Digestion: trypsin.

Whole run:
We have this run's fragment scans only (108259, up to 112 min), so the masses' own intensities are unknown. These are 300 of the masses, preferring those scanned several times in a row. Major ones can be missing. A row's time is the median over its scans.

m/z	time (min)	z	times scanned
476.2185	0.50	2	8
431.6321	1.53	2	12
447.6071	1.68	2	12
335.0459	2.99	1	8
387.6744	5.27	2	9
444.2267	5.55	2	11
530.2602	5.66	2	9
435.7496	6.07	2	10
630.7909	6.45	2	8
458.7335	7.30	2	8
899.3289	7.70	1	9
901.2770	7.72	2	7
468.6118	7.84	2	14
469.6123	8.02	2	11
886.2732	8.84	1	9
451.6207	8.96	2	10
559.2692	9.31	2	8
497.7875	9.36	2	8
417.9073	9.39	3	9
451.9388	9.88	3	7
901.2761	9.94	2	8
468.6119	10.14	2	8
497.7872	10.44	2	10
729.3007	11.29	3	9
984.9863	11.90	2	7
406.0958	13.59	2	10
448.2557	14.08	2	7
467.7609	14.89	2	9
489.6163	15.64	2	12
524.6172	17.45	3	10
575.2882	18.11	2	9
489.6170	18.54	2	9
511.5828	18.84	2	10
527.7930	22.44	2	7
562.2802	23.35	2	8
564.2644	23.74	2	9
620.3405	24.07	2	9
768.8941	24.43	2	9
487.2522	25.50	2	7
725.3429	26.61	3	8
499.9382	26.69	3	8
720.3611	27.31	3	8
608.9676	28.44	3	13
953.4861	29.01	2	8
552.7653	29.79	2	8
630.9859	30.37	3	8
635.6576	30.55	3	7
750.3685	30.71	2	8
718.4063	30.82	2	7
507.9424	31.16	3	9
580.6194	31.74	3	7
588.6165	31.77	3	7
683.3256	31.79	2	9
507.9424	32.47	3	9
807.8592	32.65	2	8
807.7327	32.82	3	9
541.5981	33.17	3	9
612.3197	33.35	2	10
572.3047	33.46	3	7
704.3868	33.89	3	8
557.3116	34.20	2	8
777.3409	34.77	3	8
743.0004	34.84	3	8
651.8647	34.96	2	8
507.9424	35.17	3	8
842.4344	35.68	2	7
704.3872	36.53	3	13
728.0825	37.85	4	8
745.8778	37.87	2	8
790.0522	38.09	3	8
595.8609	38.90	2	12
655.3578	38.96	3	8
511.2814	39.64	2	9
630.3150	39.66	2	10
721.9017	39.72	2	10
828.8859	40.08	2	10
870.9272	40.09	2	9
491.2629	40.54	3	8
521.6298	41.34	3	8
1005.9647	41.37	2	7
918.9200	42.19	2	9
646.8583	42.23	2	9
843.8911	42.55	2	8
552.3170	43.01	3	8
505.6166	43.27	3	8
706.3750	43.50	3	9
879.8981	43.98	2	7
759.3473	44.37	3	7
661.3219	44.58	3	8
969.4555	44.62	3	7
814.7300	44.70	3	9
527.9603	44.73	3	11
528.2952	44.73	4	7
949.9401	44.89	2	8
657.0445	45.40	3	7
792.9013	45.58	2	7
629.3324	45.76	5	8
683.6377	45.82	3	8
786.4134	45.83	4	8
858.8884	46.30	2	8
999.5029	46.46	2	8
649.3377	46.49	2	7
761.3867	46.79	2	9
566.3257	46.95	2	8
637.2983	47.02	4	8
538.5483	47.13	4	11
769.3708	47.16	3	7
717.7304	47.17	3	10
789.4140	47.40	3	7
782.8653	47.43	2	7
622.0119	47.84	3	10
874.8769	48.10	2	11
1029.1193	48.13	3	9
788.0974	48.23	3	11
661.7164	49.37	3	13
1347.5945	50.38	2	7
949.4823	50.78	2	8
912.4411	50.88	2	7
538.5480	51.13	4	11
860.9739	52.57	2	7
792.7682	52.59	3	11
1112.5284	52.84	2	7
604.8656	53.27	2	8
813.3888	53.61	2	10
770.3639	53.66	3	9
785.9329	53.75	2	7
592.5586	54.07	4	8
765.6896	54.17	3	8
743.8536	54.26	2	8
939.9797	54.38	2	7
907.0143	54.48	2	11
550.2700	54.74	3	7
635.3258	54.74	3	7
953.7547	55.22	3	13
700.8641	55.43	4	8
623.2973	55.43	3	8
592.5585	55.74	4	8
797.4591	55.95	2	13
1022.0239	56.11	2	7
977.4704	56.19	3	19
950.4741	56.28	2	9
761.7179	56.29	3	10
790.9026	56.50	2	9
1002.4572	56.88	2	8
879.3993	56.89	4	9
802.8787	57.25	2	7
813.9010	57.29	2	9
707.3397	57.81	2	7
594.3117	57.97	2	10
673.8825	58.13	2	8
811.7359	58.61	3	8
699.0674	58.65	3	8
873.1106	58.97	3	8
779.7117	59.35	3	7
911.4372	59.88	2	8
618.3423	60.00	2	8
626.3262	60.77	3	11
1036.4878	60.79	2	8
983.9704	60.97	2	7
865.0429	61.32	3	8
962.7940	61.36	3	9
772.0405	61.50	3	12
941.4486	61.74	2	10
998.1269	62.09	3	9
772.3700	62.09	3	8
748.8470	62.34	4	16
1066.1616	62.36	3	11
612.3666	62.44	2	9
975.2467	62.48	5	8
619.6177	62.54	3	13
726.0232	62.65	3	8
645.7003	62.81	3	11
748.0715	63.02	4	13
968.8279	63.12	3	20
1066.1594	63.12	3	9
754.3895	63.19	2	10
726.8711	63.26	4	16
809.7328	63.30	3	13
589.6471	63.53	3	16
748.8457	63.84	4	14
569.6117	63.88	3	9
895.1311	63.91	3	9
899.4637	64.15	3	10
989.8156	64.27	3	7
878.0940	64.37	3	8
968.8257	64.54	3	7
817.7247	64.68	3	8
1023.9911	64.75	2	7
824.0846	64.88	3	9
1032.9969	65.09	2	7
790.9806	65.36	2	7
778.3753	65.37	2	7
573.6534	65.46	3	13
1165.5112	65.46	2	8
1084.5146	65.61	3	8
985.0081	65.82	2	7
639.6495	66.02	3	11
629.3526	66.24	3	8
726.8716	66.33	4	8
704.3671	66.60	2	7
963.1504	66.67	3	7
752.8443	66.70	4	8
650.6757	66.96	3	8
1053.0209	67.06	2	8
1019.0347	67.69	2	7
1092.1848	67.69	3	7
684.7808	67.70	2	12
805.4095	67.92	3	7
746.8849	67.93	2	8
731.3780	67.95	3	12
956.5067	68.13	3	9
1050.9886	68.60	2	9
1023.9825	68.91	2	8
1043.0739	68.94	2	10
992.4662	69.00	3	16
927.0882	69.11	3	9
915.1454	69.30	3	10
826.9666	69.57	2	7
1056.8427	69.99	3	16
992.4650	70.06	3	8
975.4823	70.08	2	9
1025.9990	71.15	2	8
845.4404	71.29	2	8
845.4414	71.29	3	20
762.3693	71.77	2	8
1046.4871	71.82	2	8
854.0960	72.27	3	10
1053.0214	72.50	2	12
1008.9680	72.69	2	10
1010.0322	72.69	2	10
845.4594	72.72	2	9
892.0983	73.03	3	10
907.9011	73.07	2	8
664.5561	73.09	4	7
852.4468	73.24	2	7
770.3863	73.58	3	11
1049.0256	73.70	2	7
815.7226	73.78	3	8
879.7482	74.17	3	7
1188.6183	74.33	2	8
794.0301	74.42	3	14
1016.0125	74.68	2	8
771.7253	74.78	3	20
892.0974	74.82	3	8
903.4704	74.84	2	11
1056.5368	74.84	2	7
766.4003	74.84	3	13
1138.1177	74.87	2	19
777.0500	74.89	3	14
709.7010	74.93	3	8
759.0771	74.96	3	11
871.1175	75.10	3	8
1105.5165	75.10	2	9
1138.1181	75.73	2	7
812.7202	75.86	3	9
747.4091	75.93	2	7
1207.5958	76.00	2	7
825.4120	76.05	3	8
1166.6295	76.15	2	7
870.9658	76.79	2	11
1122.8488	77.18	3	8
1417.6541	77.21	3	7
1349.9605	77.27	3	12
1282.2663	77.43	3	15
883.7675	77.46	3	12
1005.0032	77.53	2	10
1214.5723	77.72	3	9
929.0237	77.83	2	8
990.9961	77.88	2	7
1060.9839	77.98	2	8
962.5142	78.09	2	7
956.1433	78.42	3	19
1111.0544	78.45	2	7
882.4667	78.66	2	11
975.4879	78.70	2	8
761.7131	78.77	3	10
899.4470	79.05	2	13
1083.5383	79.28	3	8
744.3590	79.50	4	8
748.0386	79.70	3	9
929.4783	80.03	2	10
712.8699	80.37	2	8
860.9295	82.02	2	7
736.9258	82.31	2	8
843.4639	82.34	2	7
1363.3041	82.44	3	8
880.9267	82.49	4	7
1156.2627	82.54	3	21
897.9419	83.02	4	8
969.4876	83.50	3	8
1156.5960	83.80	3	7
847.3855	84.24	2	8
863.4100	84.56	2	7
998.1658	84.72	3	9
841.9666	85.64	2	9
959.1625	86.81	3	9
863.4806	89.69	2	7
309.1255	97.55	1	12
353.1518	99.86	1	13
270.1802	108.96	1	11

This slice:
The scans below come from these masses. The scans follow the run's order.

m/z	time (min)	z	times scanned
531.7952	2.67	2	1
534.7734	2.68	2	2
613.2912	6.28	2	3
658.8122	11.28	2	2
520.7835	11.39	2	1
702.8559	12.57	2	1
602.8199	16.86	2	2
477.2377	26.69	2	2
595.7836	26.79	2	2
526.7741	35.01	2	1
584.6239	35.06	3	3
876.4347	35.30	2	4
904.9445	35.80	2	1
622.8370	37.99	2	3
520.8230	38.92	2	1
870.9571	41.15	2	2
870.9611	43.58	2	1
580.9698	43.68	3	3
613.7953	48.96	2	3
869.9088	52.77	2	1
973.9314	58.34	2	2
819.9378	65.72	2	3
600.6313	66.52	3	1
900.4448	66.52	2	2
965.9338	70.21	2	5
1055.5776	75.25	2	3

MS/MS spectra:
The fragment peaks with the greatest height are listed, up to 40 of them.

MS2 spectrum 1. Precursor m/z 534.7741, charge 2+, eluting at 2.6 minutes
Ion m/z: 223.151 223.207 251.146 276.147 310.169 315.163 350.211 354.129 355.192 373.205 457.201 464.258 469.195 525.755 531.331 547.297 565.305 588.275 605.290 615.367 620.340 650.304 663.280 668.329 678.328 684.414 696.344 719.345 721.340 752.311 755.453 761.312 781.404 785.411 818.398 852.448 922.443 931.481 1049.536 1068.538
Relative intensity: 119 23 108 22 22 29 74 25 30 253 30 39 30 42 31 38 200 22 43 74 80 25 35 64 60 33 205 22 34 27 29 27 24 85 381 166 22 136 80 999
Identified fragments:
y3: 373.205
y5: 605.290
y7: 818.398
y8: 931.481
b2: 251.146
b3: 350.211
b4: 464.258
b5: 565.305
b6: 696.344
b8: 922.443
y3-H2O: 355.192
b5-H2O: 547.297
b6-H2O: 678.328
a2: 223.151
prec: 1068.538
int VNT: 315.163
Top hit: HIVNTMPEK (0.99)

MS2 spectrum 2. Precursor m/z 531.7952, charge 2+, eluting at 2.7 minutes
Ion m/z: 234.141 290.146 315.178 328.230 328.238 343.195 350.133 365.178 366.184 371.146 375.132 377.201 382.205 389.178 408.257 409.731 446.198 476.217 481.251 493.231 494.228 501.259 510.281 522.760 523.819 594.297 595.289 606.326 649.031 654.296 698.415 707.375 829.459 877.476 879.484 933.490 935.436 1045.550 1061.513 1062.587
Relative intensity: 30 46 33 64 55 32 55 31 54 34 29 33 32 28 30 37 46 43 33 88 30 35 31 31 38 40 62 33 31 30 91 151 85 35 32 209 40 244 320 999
Identified fragments:
y2: 234.141
y3: 365.178
y5: 594.297
y6: 707.375
y8: 877.476
b7: 698.415
b8: 829.459
y4-NH3: 476.217
prec: 1062.587
Top hit: KGAVLTQMSK (0.90)

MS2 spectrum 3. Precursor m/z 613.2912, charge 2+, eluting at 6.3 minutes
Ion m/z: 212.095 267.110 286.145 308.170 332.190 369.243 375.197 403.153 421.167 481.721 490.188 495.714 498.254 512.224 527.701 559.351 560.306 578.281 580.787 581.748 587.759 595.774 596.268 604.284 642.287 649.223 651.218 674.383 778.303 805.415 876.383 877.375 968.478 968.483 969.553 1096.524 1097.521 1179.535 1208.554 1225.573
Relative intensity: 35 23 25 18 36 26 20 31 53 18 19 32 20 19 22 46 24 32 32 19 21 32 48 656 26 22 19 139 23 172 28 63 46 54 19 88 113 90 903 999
Identified fragments:
y3: 332.190
y5: 559.351
y6: 674.383
y7: 805.415
y8: 968.483
y9: 1097.521
b3: 421.167
b3-H2O: 403.153
b5-H2O: 649.223
b6-NH3: 778.303
b7-H2O: 876.383
b7-NH3: 877.375
b8-H2O++: 495.714
prec-H2O++: 604.284
prec: 1225.573
Top hit: QEYMDKVNAK (0.99)

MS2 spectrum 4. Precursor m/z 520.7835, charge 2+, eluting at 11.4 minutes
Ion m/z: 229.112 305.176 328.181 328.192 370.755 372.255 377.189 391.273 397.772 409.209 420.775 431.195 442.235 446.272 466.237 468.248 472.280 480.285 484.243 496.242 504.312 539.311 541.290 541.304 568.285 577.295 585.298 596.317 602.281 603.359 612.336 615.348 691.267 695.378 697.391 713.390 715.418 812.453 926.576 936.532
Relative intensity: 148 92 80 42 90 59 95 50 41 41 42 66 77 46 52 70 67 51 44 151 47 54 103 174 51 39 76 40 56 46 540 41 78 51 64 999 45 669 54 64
Identified fragments:
y3: 305.176
y4: 442.235
y5: 541.304
y6: 612.336
y7: 713.390
y8: 812.453
b2: 229.112
b3: 328.192
y7-H2O: 695.378
Top hit: DIVTAVHSAK (0.99)

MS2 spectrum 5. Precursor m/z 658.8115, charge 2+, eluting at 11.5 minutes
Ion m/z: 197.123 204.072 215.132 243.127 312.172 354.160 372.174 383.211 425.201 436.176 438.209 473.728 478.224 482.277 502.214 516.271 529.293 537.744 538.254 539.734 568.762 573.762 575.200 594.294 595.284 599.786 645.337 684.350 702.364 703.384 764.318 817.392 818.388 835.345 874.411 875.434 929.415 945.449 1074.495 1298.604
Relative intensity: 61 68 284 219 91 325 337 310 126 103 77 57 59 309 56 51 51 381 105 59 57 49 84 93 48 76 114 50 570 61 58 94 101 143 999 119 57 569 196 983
Identified fragments:
y2: 312.172
y3: 383.211
y4: 482.277
y5: 645.337
y6: 702.364
y7: 817.392
y8: 874.411
y9: 945.449
y10: 1074.495
y10++: 537.744
y11++: 594.294
b3: 372.174
b8: 835.345
b3-H2O: 354.160
b4-H2O: 425.201
Top hit: ELEAGDGYVAHR (0.99)

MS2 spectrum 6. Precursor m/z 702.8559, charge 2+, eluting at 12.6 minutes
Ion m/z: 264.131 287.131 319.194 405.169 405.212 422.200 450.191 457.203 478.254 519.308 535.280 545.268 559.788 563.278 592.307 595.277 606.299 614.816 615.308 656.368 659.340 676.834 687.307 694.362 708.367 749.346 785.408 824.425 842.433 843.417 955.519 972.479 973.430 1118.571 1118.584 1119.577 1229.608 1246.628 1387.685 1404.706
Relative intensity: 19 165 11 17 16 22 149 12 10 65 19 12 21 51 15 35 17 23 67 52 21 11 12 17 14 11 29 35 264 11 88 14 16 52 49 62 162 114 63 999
Identified fragments:
y3: 319.194
y5: 519.308
y6: 656.368
y7: 785.408
y8: 842.433
y9: 955.519
y9++: 478.254
y10: 1118.584
y10++: 559.788
y11: 1246.628
y12++: 659.340
b3: 287.131
b4: 450.191
b5: 563.278
b7: 749.346
b9: 973.430
y8-H2O: 824.425
y11-NH3: 1229.608
y11-H2O++: 614.816
y11-NH3++: 615.308
b5-H2O: 545.268
a4: 422.200
a5: 535.280
prec: 1404.706
int QYI: 405.212
Top hit: SAQYIGEHSLATK (0.99)

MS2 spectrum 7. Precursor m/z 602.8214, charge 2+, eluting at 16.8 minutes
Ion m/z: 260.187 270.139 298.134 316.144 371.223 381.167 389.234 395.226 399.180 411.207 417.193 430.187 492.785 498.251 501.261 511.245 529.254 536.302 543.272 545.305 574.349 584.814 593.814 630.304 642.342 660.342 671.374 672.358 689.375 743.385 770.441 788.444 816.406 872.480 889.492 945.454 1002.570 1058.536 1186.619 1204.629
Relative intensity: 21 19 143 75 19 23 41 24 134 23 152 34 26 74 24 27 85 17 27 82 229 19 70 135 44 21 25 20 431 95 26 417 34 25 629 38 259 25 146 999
Identified fragments:
y3: 389.234
y5: 574.349
y6: 689.375
y7: 788.444
y8: 889.492
y9: 1002.570
y10++: 545.305
b3: 316.144
b4: 417.193
b8: 816.406
b10: 1058.536
y3-H2O: 371.223
y6-H2O: 671.374
y6-NH3: 672.358
y7-H2O: 770.441
y9-H2O++: 492.785
y10-H2O++: 536.302
b3-H2O: 298.134
b4-H2O: 399.180
b5-H2O: 498.251
prec-H2O++: 593.814
prec: 1204.629
int DGKE: 430.187
Top hit: DSITVDGKEIK (0.99)

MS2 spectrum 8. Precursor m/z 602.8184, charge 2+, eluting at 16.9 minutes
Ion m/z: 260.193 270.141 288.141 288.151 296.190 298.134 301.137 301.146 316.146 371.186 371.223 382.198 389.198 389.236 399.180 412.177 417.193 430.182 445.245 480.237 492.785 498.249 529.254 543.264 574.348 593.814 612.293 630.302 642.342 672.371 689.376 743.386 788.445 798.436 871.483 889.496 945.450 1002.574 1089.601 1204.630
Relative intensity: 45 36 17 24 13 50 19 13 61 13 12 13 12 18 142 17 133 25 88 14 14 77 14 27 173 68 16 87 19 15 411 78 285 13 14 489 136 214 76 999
The same precursor as scan 7 and at about the same time. Shared peaks include that scan's b3, b4, y3, y5, y6, y7, y8 and y9.
Identified fragments:
y2: 260.193
y3: 389.236
y5: 574.348
y6: 689.376
y7: 788.445
y8: 889.496
y8++: 445.245
y9: 1002.574
y10: 1089.601
b3: 316.146
b4: 417.193
b9: 945.450
y3-H2O: 371.223
y8-H2O: 871.483
y9-H2O++: 492.785
b3-H2O: 298.134
b4-H2O: 399.180
b5-H2O: 498.249
a3: 288.151
a4: 389.198
prec-H2O++: 593.814
prec: 1204.630
int DGK: 301.146
Top hit: DSITVDGKEIK (0.99)

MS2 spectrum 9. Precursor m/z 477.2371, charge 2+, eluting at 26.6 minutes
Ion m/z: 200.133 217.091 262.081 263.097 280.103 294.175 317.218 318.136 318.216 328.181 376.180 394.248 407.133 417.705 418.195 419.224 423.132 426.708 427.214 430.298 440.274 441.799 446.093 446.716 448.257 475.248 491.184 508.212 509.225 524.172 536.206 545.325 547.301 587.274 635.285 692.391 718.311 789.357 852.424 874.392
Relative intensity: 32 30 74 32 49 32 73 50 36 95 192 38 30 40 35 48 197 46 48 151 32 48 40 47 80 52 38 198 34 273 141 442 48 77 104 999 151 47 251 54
Identified fragments:
y3: 317.218
y4: 430.298
y5: 545.325
y6: 692.391
y7: 852.424
y7++: 426.708
b2: 262.081
b4: 524.172
y7-H2O++: 417.705
y7-NH3++: 418.195
b6-H2O: 718.311
b7-H2O: 789.357
int C[Carbamidomethyl]FD: 423.132
int FDIV: 475.248
y7++ iso1: 427.214
Top hit: TC[Carbamidomethyl]FDIVAK (0.99)

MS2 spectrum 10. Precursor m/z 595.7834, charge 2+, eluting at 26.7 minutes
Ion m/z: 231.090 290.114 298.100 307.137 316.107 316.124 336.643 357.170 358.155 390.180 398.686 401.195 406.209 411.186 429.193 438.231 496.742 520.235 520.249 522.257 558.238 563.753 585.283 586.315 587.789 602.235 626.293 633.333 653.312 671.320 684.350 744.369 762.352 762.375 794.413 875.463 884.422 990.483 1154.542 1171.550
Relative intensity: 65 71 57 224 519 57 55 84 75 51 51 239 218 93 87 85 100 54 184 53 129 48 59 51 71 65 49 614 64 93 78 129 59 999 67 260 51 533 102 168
Identified fragments:
y2: 307.137
y3: 406.209
y4: 520.249
y5: 633.333
y6: 762.375
y7: 875.463
y7++: 438.231
y8: 990.483
b3: 316.107
b4: 429.193
b5: 558.238
b6: 671.320
b8: 884.422
y2-NH3: 290.114
y6-H2O: 744.369
b3-H2O: 298.100
b4-H2O: 411.186
b6-H2O: 653.312
int EDI: 358.155
Top hit: AEDIELNVC[Carbamidomethyl]K (0.70); alternatively AEDIEINVC[Carbamidomethyl]K (0.30)
These differ only by I and L, which have the same mass.

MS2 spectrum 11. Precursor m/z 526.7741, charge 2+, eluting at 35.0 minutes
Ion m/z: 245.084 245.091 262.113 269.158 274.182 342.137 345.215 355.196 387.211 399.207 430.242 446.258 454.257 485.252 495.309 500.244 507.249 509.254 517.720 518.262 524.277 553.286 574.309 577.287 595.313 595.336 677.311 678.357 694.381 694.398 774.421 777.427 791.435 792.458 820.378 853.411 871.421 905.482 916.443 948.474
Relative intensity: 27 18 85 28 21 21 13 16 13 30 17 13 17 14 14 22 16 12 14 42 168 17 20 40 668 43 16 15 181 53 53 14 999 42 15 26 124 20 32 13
Identified fragments:
y2: 274.182
y4: 524.277
y5: 595.313
y6: 694.381
y7: 791.435
y8: 905.482
b2: 262.113
y4-NH3: 507.249
y7-H2O++: 387.211
b2-NH3: 245.091
b3-NH3: 342.137
prec-NH3++: 518.262
int PVAS: 355.196
Top hit: FNPVASYVR (0.99)

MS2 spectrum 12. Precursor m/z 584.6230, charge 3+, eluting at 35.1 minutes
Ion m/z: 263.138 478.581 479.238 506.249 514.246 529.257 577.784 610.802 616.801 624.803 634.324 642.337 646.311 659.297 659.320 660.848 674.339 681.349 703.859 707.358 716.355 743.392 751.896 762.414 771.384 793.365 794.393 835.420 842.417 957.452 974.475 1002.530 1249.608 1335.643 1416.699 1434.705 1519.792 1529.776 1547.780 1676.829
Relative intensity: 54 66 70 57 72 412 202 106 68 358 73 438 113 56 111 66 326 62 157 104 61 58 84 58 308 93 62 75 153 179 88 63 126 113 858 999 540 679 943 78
Identified fragments:
b5: 529.257
b6: 642.337
b7: 771.384
b8: 842.417
b9: 957.452
b11++: 624.803
b12++: 674.339
b13: 1434.705
b14: 1547.780
b15: 1676.829
y12-NH3: 1335.643
b13-H2O: 1416.699
b14-H2O: 1529.776
a7: 743.392
a14: 1519.792
int YV: 263.138
Top hit: KAAEEIEADKYVSIEG (0.99)

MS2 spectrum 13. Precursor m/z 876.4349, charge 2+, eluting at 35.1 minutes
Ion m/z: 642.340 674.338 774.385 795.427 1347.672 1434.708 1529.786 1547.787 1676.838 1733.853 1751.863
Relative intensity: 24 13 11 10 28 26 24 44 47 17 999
The same neutral mass as scan 12, at another charge and at about the same time. Shared peaks include scan 12's b6, b12++, b13, b14 and b15.
Identified fragments:
y7: 795.427
b6: 642.340
b12: 1347.672
b12++: 674.338
b13: 1434.708
b14: 1547.787
b14++: 774.385
b15: 1676.838
b14-H2O: 1529.786
prec: 1751.863
Top hit: KAAEEIEADKYVSIEG (0.90)

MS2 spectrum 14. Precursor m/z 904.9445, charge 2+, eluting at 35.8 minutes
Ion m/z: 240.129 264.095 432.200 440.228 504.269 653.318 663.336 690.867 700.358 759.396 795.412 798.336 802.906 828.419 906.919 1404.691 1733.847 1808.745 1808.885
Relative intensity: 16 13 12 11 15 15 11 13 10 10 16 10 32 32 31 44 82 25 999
Identified fragments:
y5: 504.269
y7: 795.412
b7: 828.419
b11++: 653.318
b12: 1404.691
b14++: 802.906
b15: 1733.847
b2-NH3: 240.129
prec: 1808.885
Top hit: [Carbamidomethyl]-KAAEEIEADKYVSIEG (0.30); alternatively other (0.70)

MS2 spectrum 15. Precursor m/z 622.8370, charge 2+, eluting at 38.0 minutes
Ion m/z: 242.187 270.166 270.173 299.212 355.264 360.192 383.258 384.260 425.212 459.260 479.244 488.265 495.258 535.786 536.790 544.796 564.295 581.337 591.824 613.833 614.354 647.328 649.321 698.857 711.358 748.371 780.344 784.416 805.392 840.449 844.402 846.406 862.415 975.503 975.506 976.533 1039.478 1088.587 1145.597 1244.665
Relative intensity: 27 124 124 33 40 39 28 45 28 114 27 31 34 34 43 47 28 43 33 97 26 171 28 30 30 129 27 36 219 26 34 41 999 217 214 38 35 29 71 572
Identified fragments:
y3: 360.192
y4: 459.260
y6: 647.328
y7: 748.371
y8: 805.392
y9: 862.415
y10: 975.503
y10++: 488.265
y11: 1088.587
y11++: 544.796
y12: 1145.597
b4: 383.258
y9-H2O: 844.402
y10-H2O++: 479.244
y11-H2O++: 535.786
y12-H2O++: 564.295
a3: 242.187
prec-H2O++: 613.833
prec: 1244.665
Top hit: VGILGGTGMVGQR (0.99)

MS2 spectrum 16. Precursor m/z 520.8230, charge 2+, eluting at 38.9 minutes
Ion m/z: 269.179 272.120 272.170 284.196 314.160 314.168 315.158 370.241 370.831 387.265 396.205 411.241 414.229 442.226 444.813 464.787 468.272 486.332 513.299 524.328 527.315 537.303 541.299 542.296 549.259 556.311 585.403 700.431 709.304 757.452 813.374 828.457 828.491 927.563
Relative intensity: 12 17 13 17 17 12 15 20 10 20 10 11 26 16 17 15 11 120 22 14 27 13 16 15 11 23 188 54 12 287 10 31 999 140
Identified fragments:
y3: 387.265
y4: 486.332
y5: 585.403
y6: 700.431
y7: 757.452
y8: 828.491
y9: 927.563
b3: 284.196
y3-NH3: 370.241
b6-H2O: 537.303
int GDV: 272.120
int DVV: 314.168
Top hit: IVAGDVVVIR (0.99)

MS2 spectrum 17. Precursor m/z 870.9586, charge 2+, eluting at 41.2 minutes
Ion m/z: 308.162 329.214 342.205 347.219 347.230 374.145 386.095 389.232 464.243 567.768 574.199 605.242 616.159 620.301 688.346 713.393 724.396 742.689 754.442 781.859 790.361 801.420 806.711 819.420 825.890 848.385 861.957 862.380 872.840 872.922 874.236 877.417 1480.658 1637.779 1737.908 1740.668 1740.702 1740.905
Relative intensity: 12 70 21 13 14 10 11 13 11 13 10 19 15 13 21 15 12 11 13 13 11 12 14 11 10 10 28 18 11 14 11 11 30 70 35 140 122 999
Identified fragments:
y3: 347.230
y6: 754.442
b3: 329.214
b6: 688.346
b11++: 567.768
prec-H2O++: 861.957
prec: 1740.905
Top hit: TKVEETGGANFIFVTK (0.90)

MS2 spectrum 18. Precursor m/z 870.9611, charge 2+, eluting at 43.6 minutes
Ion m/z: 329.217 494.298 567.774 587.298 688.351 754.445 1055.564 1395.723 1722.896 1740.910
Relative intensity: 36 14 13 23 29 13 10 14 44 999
The same precursor as scan 17, but 2 min later. The peaks in common include that scan's b3, b6, b11++ and y6.
Identified fragments:
y4: 494.298
y6: 754.445
b3: 329.217
b5: 587.298
b6: 688.351
b11++: 567.774
prec: 1740.910
Top hit: TKVEETGGANFIFVTK (0.90)

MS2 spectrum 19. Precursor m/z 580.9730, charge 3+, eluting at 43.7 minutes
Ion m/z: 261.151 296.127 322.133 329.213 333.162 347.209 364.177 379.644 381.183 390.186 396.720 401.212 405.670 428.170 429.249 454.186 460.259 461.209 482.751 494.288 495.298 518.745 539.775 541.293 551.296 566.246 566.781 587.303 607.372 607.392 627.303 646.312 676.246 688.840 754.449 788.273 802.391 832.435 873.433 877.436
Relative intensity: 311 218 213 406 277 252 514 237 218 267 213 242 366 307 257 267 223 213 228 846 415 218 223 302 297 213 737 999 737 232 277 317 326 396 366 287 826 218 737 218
Same neutral mass as scan 18, at another charge and at about the same time. Recurring here: that scan's b3, b5, y4 and y6.
Identified fragments:
y4: 494.288
y5: 607.372
y6: 754.449
b3: 329.213
b5: 587.303
b8: 802.391
b9: 873.433
b13-H2O++: 688.840
Top hit: TKVEETGGANFIFVTK (0.90)

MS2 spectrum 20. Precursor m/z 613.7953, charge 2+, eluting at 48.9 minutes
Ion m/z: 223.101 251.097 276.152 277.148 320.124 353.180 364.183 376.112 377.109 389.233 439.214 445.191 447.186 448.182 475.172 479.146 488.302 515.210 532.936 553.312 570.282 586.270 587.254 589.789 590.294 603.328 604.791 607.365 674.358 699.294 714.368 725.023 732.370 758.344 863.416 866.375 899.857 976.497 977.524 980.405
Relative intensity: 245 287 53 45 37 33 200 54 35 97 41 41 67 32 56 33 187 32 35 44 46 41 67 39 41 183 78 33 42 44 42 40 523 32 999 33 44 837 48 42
Identified fragments:
y2: 276.152
y3: 389.233
y4: 488.302
y5: 603.328
y6: 732.370
y7: 863.416
y8: 976.497
y9++: 570.282
b2: 251.097
b3: 364.183
y6-H2O: 714.368
prec-H2O++: 604.791
int MED: 376.112
Top hit: SYIMEDVLEK (0.99)

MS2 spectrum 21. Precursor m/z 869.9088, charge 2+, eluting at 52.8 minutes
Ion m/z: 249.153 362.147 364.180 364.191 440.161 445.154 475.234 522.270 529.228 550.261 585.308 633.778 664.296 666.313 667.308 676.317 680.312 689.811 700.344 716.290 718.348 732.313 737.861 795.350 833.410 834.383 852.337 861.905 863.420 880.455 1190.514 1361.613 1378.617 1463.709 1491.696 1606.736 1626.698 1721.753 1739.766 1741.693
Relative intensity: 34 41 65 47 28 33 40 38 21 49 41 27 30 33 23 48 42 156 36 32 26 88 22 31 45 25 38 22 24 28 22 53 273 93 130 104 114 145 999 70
Identified fragments: no assignments
Top hit: none found

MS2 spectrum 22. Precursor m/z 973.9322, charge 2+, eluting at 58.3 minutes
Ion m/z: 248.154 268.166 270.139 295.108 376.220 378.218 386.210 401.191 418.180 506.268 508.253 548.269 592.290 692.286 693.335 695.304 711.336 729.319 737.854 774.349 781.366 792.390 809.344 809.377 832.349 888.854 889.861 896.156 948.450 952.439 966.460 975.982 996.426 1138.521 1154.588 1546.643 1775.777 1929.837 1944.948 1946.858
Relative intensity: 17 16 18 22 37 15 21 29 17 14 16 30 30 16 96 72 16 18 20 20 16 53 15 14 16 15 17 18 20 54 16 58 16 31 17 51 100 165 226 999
Identified fragments:
y4: 376.220
y6: 592.290
y7: 693.335
y9: 952.439
y10: 1138.521
y13: 1546.643
b5: 548.269
b6: 695.304
b7: 809.344
b3-H2O: 268.166
prec: 1946.858
Top hit: ATLDFM[Oxidation]NWC[Carbamidomethyl]VTSEAGTK (0.99)

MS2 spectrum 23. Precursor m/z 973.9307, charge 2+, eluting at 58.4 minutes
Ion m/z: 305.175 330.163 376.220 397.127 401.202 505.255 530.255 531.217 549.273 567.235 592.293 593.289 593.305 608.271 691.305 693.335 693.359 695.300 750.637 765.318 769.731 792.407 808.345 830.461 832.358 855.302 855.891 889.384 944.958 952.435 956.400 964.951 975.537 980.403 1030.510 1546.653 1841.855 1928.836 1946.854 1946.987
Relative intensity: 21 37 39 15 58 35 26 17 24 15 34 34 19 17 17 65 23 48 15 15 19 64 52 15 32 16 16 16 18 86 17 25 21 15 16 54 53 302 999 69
The same precursor as scan 22 and at about the same time. The peaks in common include that scan's b6, y4, y6, y7, y9 and y13.
Identified fragments:
y3: 305.175
y4: 376.220
y5: 505.255
y6: 592.293
y7: 693.335
y8: 792.407
y9: 952.435
y13: 1546.653
b4: 401.202
b6: 695.300
y12-H2O++: 691.305
y13-NH3++: 765.318
b5-H2O: 530.255
prec: 1946.854
int TLD: 330.163
Top hit: ATLDFM[Oxidation]NWC[Carbamidomethyl]VTSEAGTK (0.99)

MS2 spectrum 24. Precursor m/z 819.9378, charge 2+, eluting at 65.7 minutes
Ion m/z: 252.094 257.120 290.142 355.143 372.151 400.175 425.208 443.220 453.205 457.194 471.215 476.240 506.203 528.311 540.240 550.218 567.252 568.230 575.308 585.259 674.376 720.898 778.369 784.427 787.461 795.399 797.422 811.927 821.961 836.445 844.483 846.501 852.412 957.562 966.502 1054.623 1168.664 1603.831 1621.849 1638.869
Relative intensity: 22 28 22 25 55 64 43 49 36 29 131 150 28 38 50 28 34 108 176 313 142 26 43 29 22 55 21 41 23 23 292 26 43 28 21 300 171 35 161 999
Identified fragments:
y2: 290.142
y4: 476.240
y5: 575.308
y6: 674.376
y7: 787.461
y8: 844.483
y9: 957.562
y10: 1054.623
y11: 1168.664
y15++: 784.427
b3: 257.120
b4: 372.151
b5: 471.215
b6: 585.259
b8: 795.399
b9: 852.412
b5-H2O: 453.205
b6-H2O: 567.252
b6-NH3: 568.230
b8-NH3: 778.369
a5: 443.220
prec: 1638.869
Top hit: AQGDVNPIGLVVSVDR (0.99)

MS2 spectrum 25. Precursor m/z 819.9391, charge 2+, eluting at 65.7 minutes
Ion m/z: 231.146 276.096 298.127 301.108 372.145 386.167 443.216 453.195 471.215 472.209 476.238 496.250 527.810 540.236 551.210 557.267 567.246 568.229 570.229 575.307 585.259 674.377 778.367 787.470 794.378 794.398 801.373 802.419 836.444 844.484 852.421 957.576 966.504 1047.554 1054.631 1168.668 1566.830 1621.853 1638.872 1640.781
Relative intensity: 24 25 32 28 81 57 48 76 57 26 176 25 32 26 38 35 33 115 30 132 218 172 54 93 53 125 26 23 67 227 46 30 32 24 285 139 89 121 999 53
The same precursor as scan 24 and at about the same time. Shared peaks include scan 24's y4, y5, y6, y7, y8, y9, y10 and y11.
Identified fragments:
y4: 476.238
y5: 575.307
y6: 674.377
y7: 787.470
y8: 844.484
y9: 957.576
y10: 1054.631
y10++: 527.810
y11: 1168.668
b4: 372.145
b5: 471.215
b6: 585.259
b9: 852.421
b6-H2O: 567.246
b6-NH3: 568.229
b8-NH3: 778.367
b11-NH3: 1047.554
a6: 557.267
prec: 1638.872
int GDVN: 386.167
Top hit: AQGDVNPIGLVVSVDR (0.99)

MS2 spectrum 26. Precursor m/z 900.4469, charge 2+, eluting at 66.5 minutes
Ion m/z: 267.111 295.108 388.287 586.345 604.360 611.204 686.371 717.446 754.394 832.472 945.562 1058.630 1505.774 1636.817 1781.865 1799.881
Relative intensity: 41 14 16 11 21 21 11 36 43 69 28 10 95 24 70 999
Identified fragments:
y3: 388.287
y5: 604.360
y6: 717.446
y7: 832.472
y8: 945.562
y9: 1058.630
y13: 1505.774
y14: 1636.817
b2: 295.108
b5: 611.204
y5-H2O: 586.345
a2: 267.111
prec: 1799.881
Top hit: YMSNDMLLDLTDKIK (0.99)

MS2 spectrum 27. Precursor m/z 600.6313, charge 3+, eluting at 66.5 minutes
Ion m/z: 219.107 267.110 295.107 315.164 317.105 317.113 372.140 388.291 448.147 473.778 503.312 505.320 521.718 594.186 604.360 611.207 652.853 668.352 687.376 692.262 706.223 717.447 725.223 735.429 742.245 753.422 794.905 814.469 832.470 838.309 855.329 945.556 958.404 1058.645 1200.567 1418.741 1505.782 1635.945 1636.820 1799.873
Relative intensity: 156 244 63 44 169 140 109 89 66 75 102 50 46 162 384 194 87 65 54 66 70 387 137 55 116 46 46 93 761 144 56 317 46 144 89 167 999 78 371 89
The same neutral mass as scan 26, in a different charge state and at about the same time. Shared peaks include that scan's y3, y5, y6, y7, y8, y9, y13 and y14.
Identified fragments:
y3: 388.291
y4: 503.312
y5: 604.360
y6: 717.447
y7: 832.470
y8: 945.556
y9: 1058.645
y11++: 652.853
y12: 1418.741
y13: 1505.782
y14: 1636.820
b2: 295.107
b5: 611.207
b6: 742.245
b7: 855.329
y7-H2O: 814.469
b5-NH3: 594.186
b6-NH3: 725.223
b7-NH3: 838.309
a2: 267.110
prec: 1799.873
int SND: 317.105
int MSND: 448.147
Top hit: YMSNDMLLDLTDKIK (0.99)

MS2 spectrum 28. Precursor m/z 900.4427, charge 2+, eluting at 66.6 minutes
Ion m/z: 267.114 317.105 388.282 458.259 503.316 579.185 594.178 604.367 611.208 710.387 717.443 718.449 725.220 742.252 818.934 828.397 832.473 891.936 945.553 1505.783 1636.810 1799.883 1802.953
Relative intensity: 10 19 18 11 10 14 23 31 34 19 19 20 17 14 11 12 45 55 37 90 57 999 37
The same neutral mass as scan 27, in a different charge state and at about the same time. The peaks in common include that scan's b6, y4, y5, y6, y7, y8, y13 and y14.
Identified fragments:
y4: 503.316
y5: 604.367
y6: 717.443
y7: 832.473
y8: 945.553
y13: 1505.783
y14: 1636.810
b5: 611.208
b6: 742.252
b5-NH3: 594.178
b6-NH3: 725.220
a2: 267.114
prec-NH3++: 891.936
prec: 1799.883
int SND: 317.105
int LTDK: 458.259
Top hit: YMSNDMLLDLTDKIK (0.99)

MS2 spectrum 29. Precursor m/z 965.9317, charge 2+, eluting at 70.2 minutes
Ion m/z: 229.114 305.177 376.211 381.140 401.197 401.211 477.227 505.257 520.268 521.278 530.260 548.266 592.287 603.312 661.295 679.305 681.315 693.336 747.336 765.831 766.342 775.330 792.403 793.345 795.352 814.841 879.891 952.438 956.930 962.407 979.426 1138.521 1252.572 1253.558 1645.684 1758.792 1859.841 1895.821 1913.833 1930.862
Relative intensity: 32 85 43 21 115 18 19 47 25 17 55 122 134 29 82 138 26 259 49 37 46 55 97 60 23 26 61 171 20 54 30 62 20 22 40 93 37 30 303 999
Compared with scan 23, the neutral mass is about 16.00 Da lighter. Recurring here: that scan's b4, y3, y4, y5, y6, y7, y8 and y9. Shifted by that mass: that scan's b6 to 679.305.
Identified fragments:
y3: 305.177
y4: 376.211
y5: 505.257
y6: 592.287
y7: 693.336
y8: 792.403
y9: 952.438
y10: 1138.521
y11: 1252.572
y13++: 765.831
y14: 1645.684
y15: 1758.792
y15++: 879.891
y16: 1859.841
b4: 401.197
b5: 548.266
b6: 679.305
b7: 793.345
b8: 979.426
y14-NH3++: 814.841
b5-H2O: 530.260
b6-H2O: 661.295
b7-H2O: 775.330
b8-NH3: 962.407
prec-H2O++: 956.930
prec: 1930.862
int TLDF: 477.227
Top hit: ATLDFMNWC[Carbamidomethyl]VTSEAGTK (0.99)

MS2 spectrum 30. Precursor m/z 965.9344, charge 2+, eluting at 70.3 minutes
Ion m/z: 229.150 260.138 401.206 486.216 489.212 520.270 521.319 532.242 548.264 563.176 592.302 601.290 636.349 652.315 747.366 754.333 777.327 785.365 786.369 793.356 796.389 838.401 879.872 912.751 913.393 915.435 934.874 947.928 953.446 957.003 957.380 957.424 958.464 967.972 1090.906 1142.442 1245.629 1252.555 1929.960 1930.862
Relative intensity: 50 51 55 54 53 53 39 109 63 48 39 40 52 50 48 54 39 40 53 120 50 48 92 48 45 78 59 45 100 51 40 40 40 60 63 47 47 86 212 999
Same precursor as scan 29 and at about the same time. The peaks in common include scan 29's b4, b5, b7 and y11.
Identified fragments:
y6: 592.302
y11: 1252.555
b4: 401.206
b5: 548.264
b7: 793.356
prec-NH3++: 957.424
prec: 1930.862
Top hit: ATLDFMNWC[Carbamidomethyl]VTSEAGTK (0.70); alternatively other (0.30)

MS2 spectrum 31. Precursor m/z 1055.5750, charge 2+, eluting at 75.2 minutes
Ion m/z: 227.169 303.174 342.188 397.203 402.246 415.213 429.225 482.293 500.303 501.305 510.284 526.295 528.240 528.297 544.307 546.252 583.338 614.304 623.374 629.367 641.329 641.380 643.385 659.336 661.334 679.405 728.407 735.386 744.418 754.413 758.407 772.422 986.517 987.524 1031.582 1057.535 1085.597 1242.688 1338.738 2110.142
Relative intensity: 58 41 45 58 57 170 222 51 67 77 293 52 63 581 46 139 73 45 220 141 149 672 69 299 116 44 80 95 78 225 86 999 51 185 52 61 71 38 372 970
Identified fragments:
y2: 303.174
y3: 402.246
y4: 501.305
y6: 629.367
y7: 758.407
y9: 986.517
y10: 1085.597
y13: 1338.738
y14++: 735.386
b2: 227.169
b4: 429.225
b5: 528.297
b6: 641.380
b7: 772.422
b5-H2O: 510.284
b6-H2O: 623.374
b7-H2O: 754.413
a5: 500.303
prec: 2110.142
int IDSV: 415.213
Top hit: IIDSVLMPGVVVEEGAVVQR (0.99)

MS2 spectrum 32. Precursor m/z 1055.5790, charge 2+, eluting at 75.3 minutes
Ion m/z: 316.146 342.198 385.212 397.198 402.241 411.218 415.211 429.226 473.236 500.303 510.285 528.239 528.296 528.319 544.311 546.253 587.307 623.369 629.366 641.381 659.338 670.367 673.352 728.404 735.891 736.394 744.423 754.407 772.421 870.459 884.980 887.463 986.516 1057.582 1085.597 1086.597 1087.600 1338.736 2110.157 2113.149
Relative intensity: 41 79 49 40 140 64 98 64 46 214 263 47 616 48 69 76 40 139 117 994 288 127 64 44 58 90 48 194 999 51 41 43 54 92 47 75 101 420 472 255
The same precursor as scan 31 and at about the same time. Recurring here: scan 31's b5, b6, b7, y3, y6, y9, y10 and y13.
Identified fragments:
y3: 402.241
y6: 629.366
y8: 887.463
y9: 986.516
y10: 1085.597
y13: 1338.736
y17++: 884.980
b3: 342.198
b4: 429.226
b5: 528.296
b6: 641.381
b7: 772.421
y3-NH3: 385.212
b4-H2O: 411.218
b5-H2O: 510.285
b6-H2O: 623.369
b7-H2O: 754.407
a5: 500.303
a7: 744.423
int IDS: 316.146
Top hit: IIDSVLMPGVVVEEGAVVQR (0.90)

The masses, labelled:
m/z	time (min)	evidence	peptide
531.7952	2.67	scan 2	KGAVLTQMSK
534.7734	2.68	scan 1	HIVNTMPEK
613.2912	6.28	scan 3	QEYMDKVNAK
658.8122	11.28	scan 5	ELEAGDGYVAHR
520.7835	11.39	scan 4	DIVTAVHSAK
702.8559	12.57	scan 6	SAQYIGEHSLATK
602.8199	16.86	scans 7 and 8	DSITVDGKEIK
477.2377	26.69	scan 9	TC[Carbamidomethyl]FDIVAK
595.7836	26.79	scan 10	AEDIELNVC[Carbamidomethyl]K (I or L uncertain)
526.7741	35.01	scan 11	FNPVASYVR
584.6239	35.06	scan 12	KAAEEIEADKYVSIEG
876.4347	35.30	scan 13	KAAEEIEADKYVSIEG
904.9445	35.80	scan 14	[Carbamidomethyl]-KAAEEIEADKYVSIEG (only a guess)
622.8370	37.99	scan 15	VGILGGTGMVGQR
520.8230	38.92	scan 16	IVAGDVVVIR
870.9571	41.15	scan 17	TKVEETGGANFIFVTK
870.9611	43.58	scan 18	TKVEETGGANFIFVTK
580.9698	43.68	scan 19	TKVEETGGANFIFVTK
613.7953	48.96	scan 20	SYIMEDVLEK
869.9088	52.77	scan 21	unknown
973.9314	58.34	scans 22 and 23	ATLDFM[Oxidation]NWC[Carbamidomethyl]VTSEAGTK
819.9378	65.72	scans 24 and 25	AQGDVNPIGLVVSVDR
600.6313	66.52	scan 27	YMSNDMLLDLTDKIK
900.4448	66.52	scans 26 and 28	YMSNDMLLDLTDKIK
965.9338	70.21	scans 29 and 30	ATLDFMNWC[Carbamidomethyl]VTSEAGTK
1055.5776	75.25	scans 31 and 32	IIDSVLMPGVVVEEGAVVQR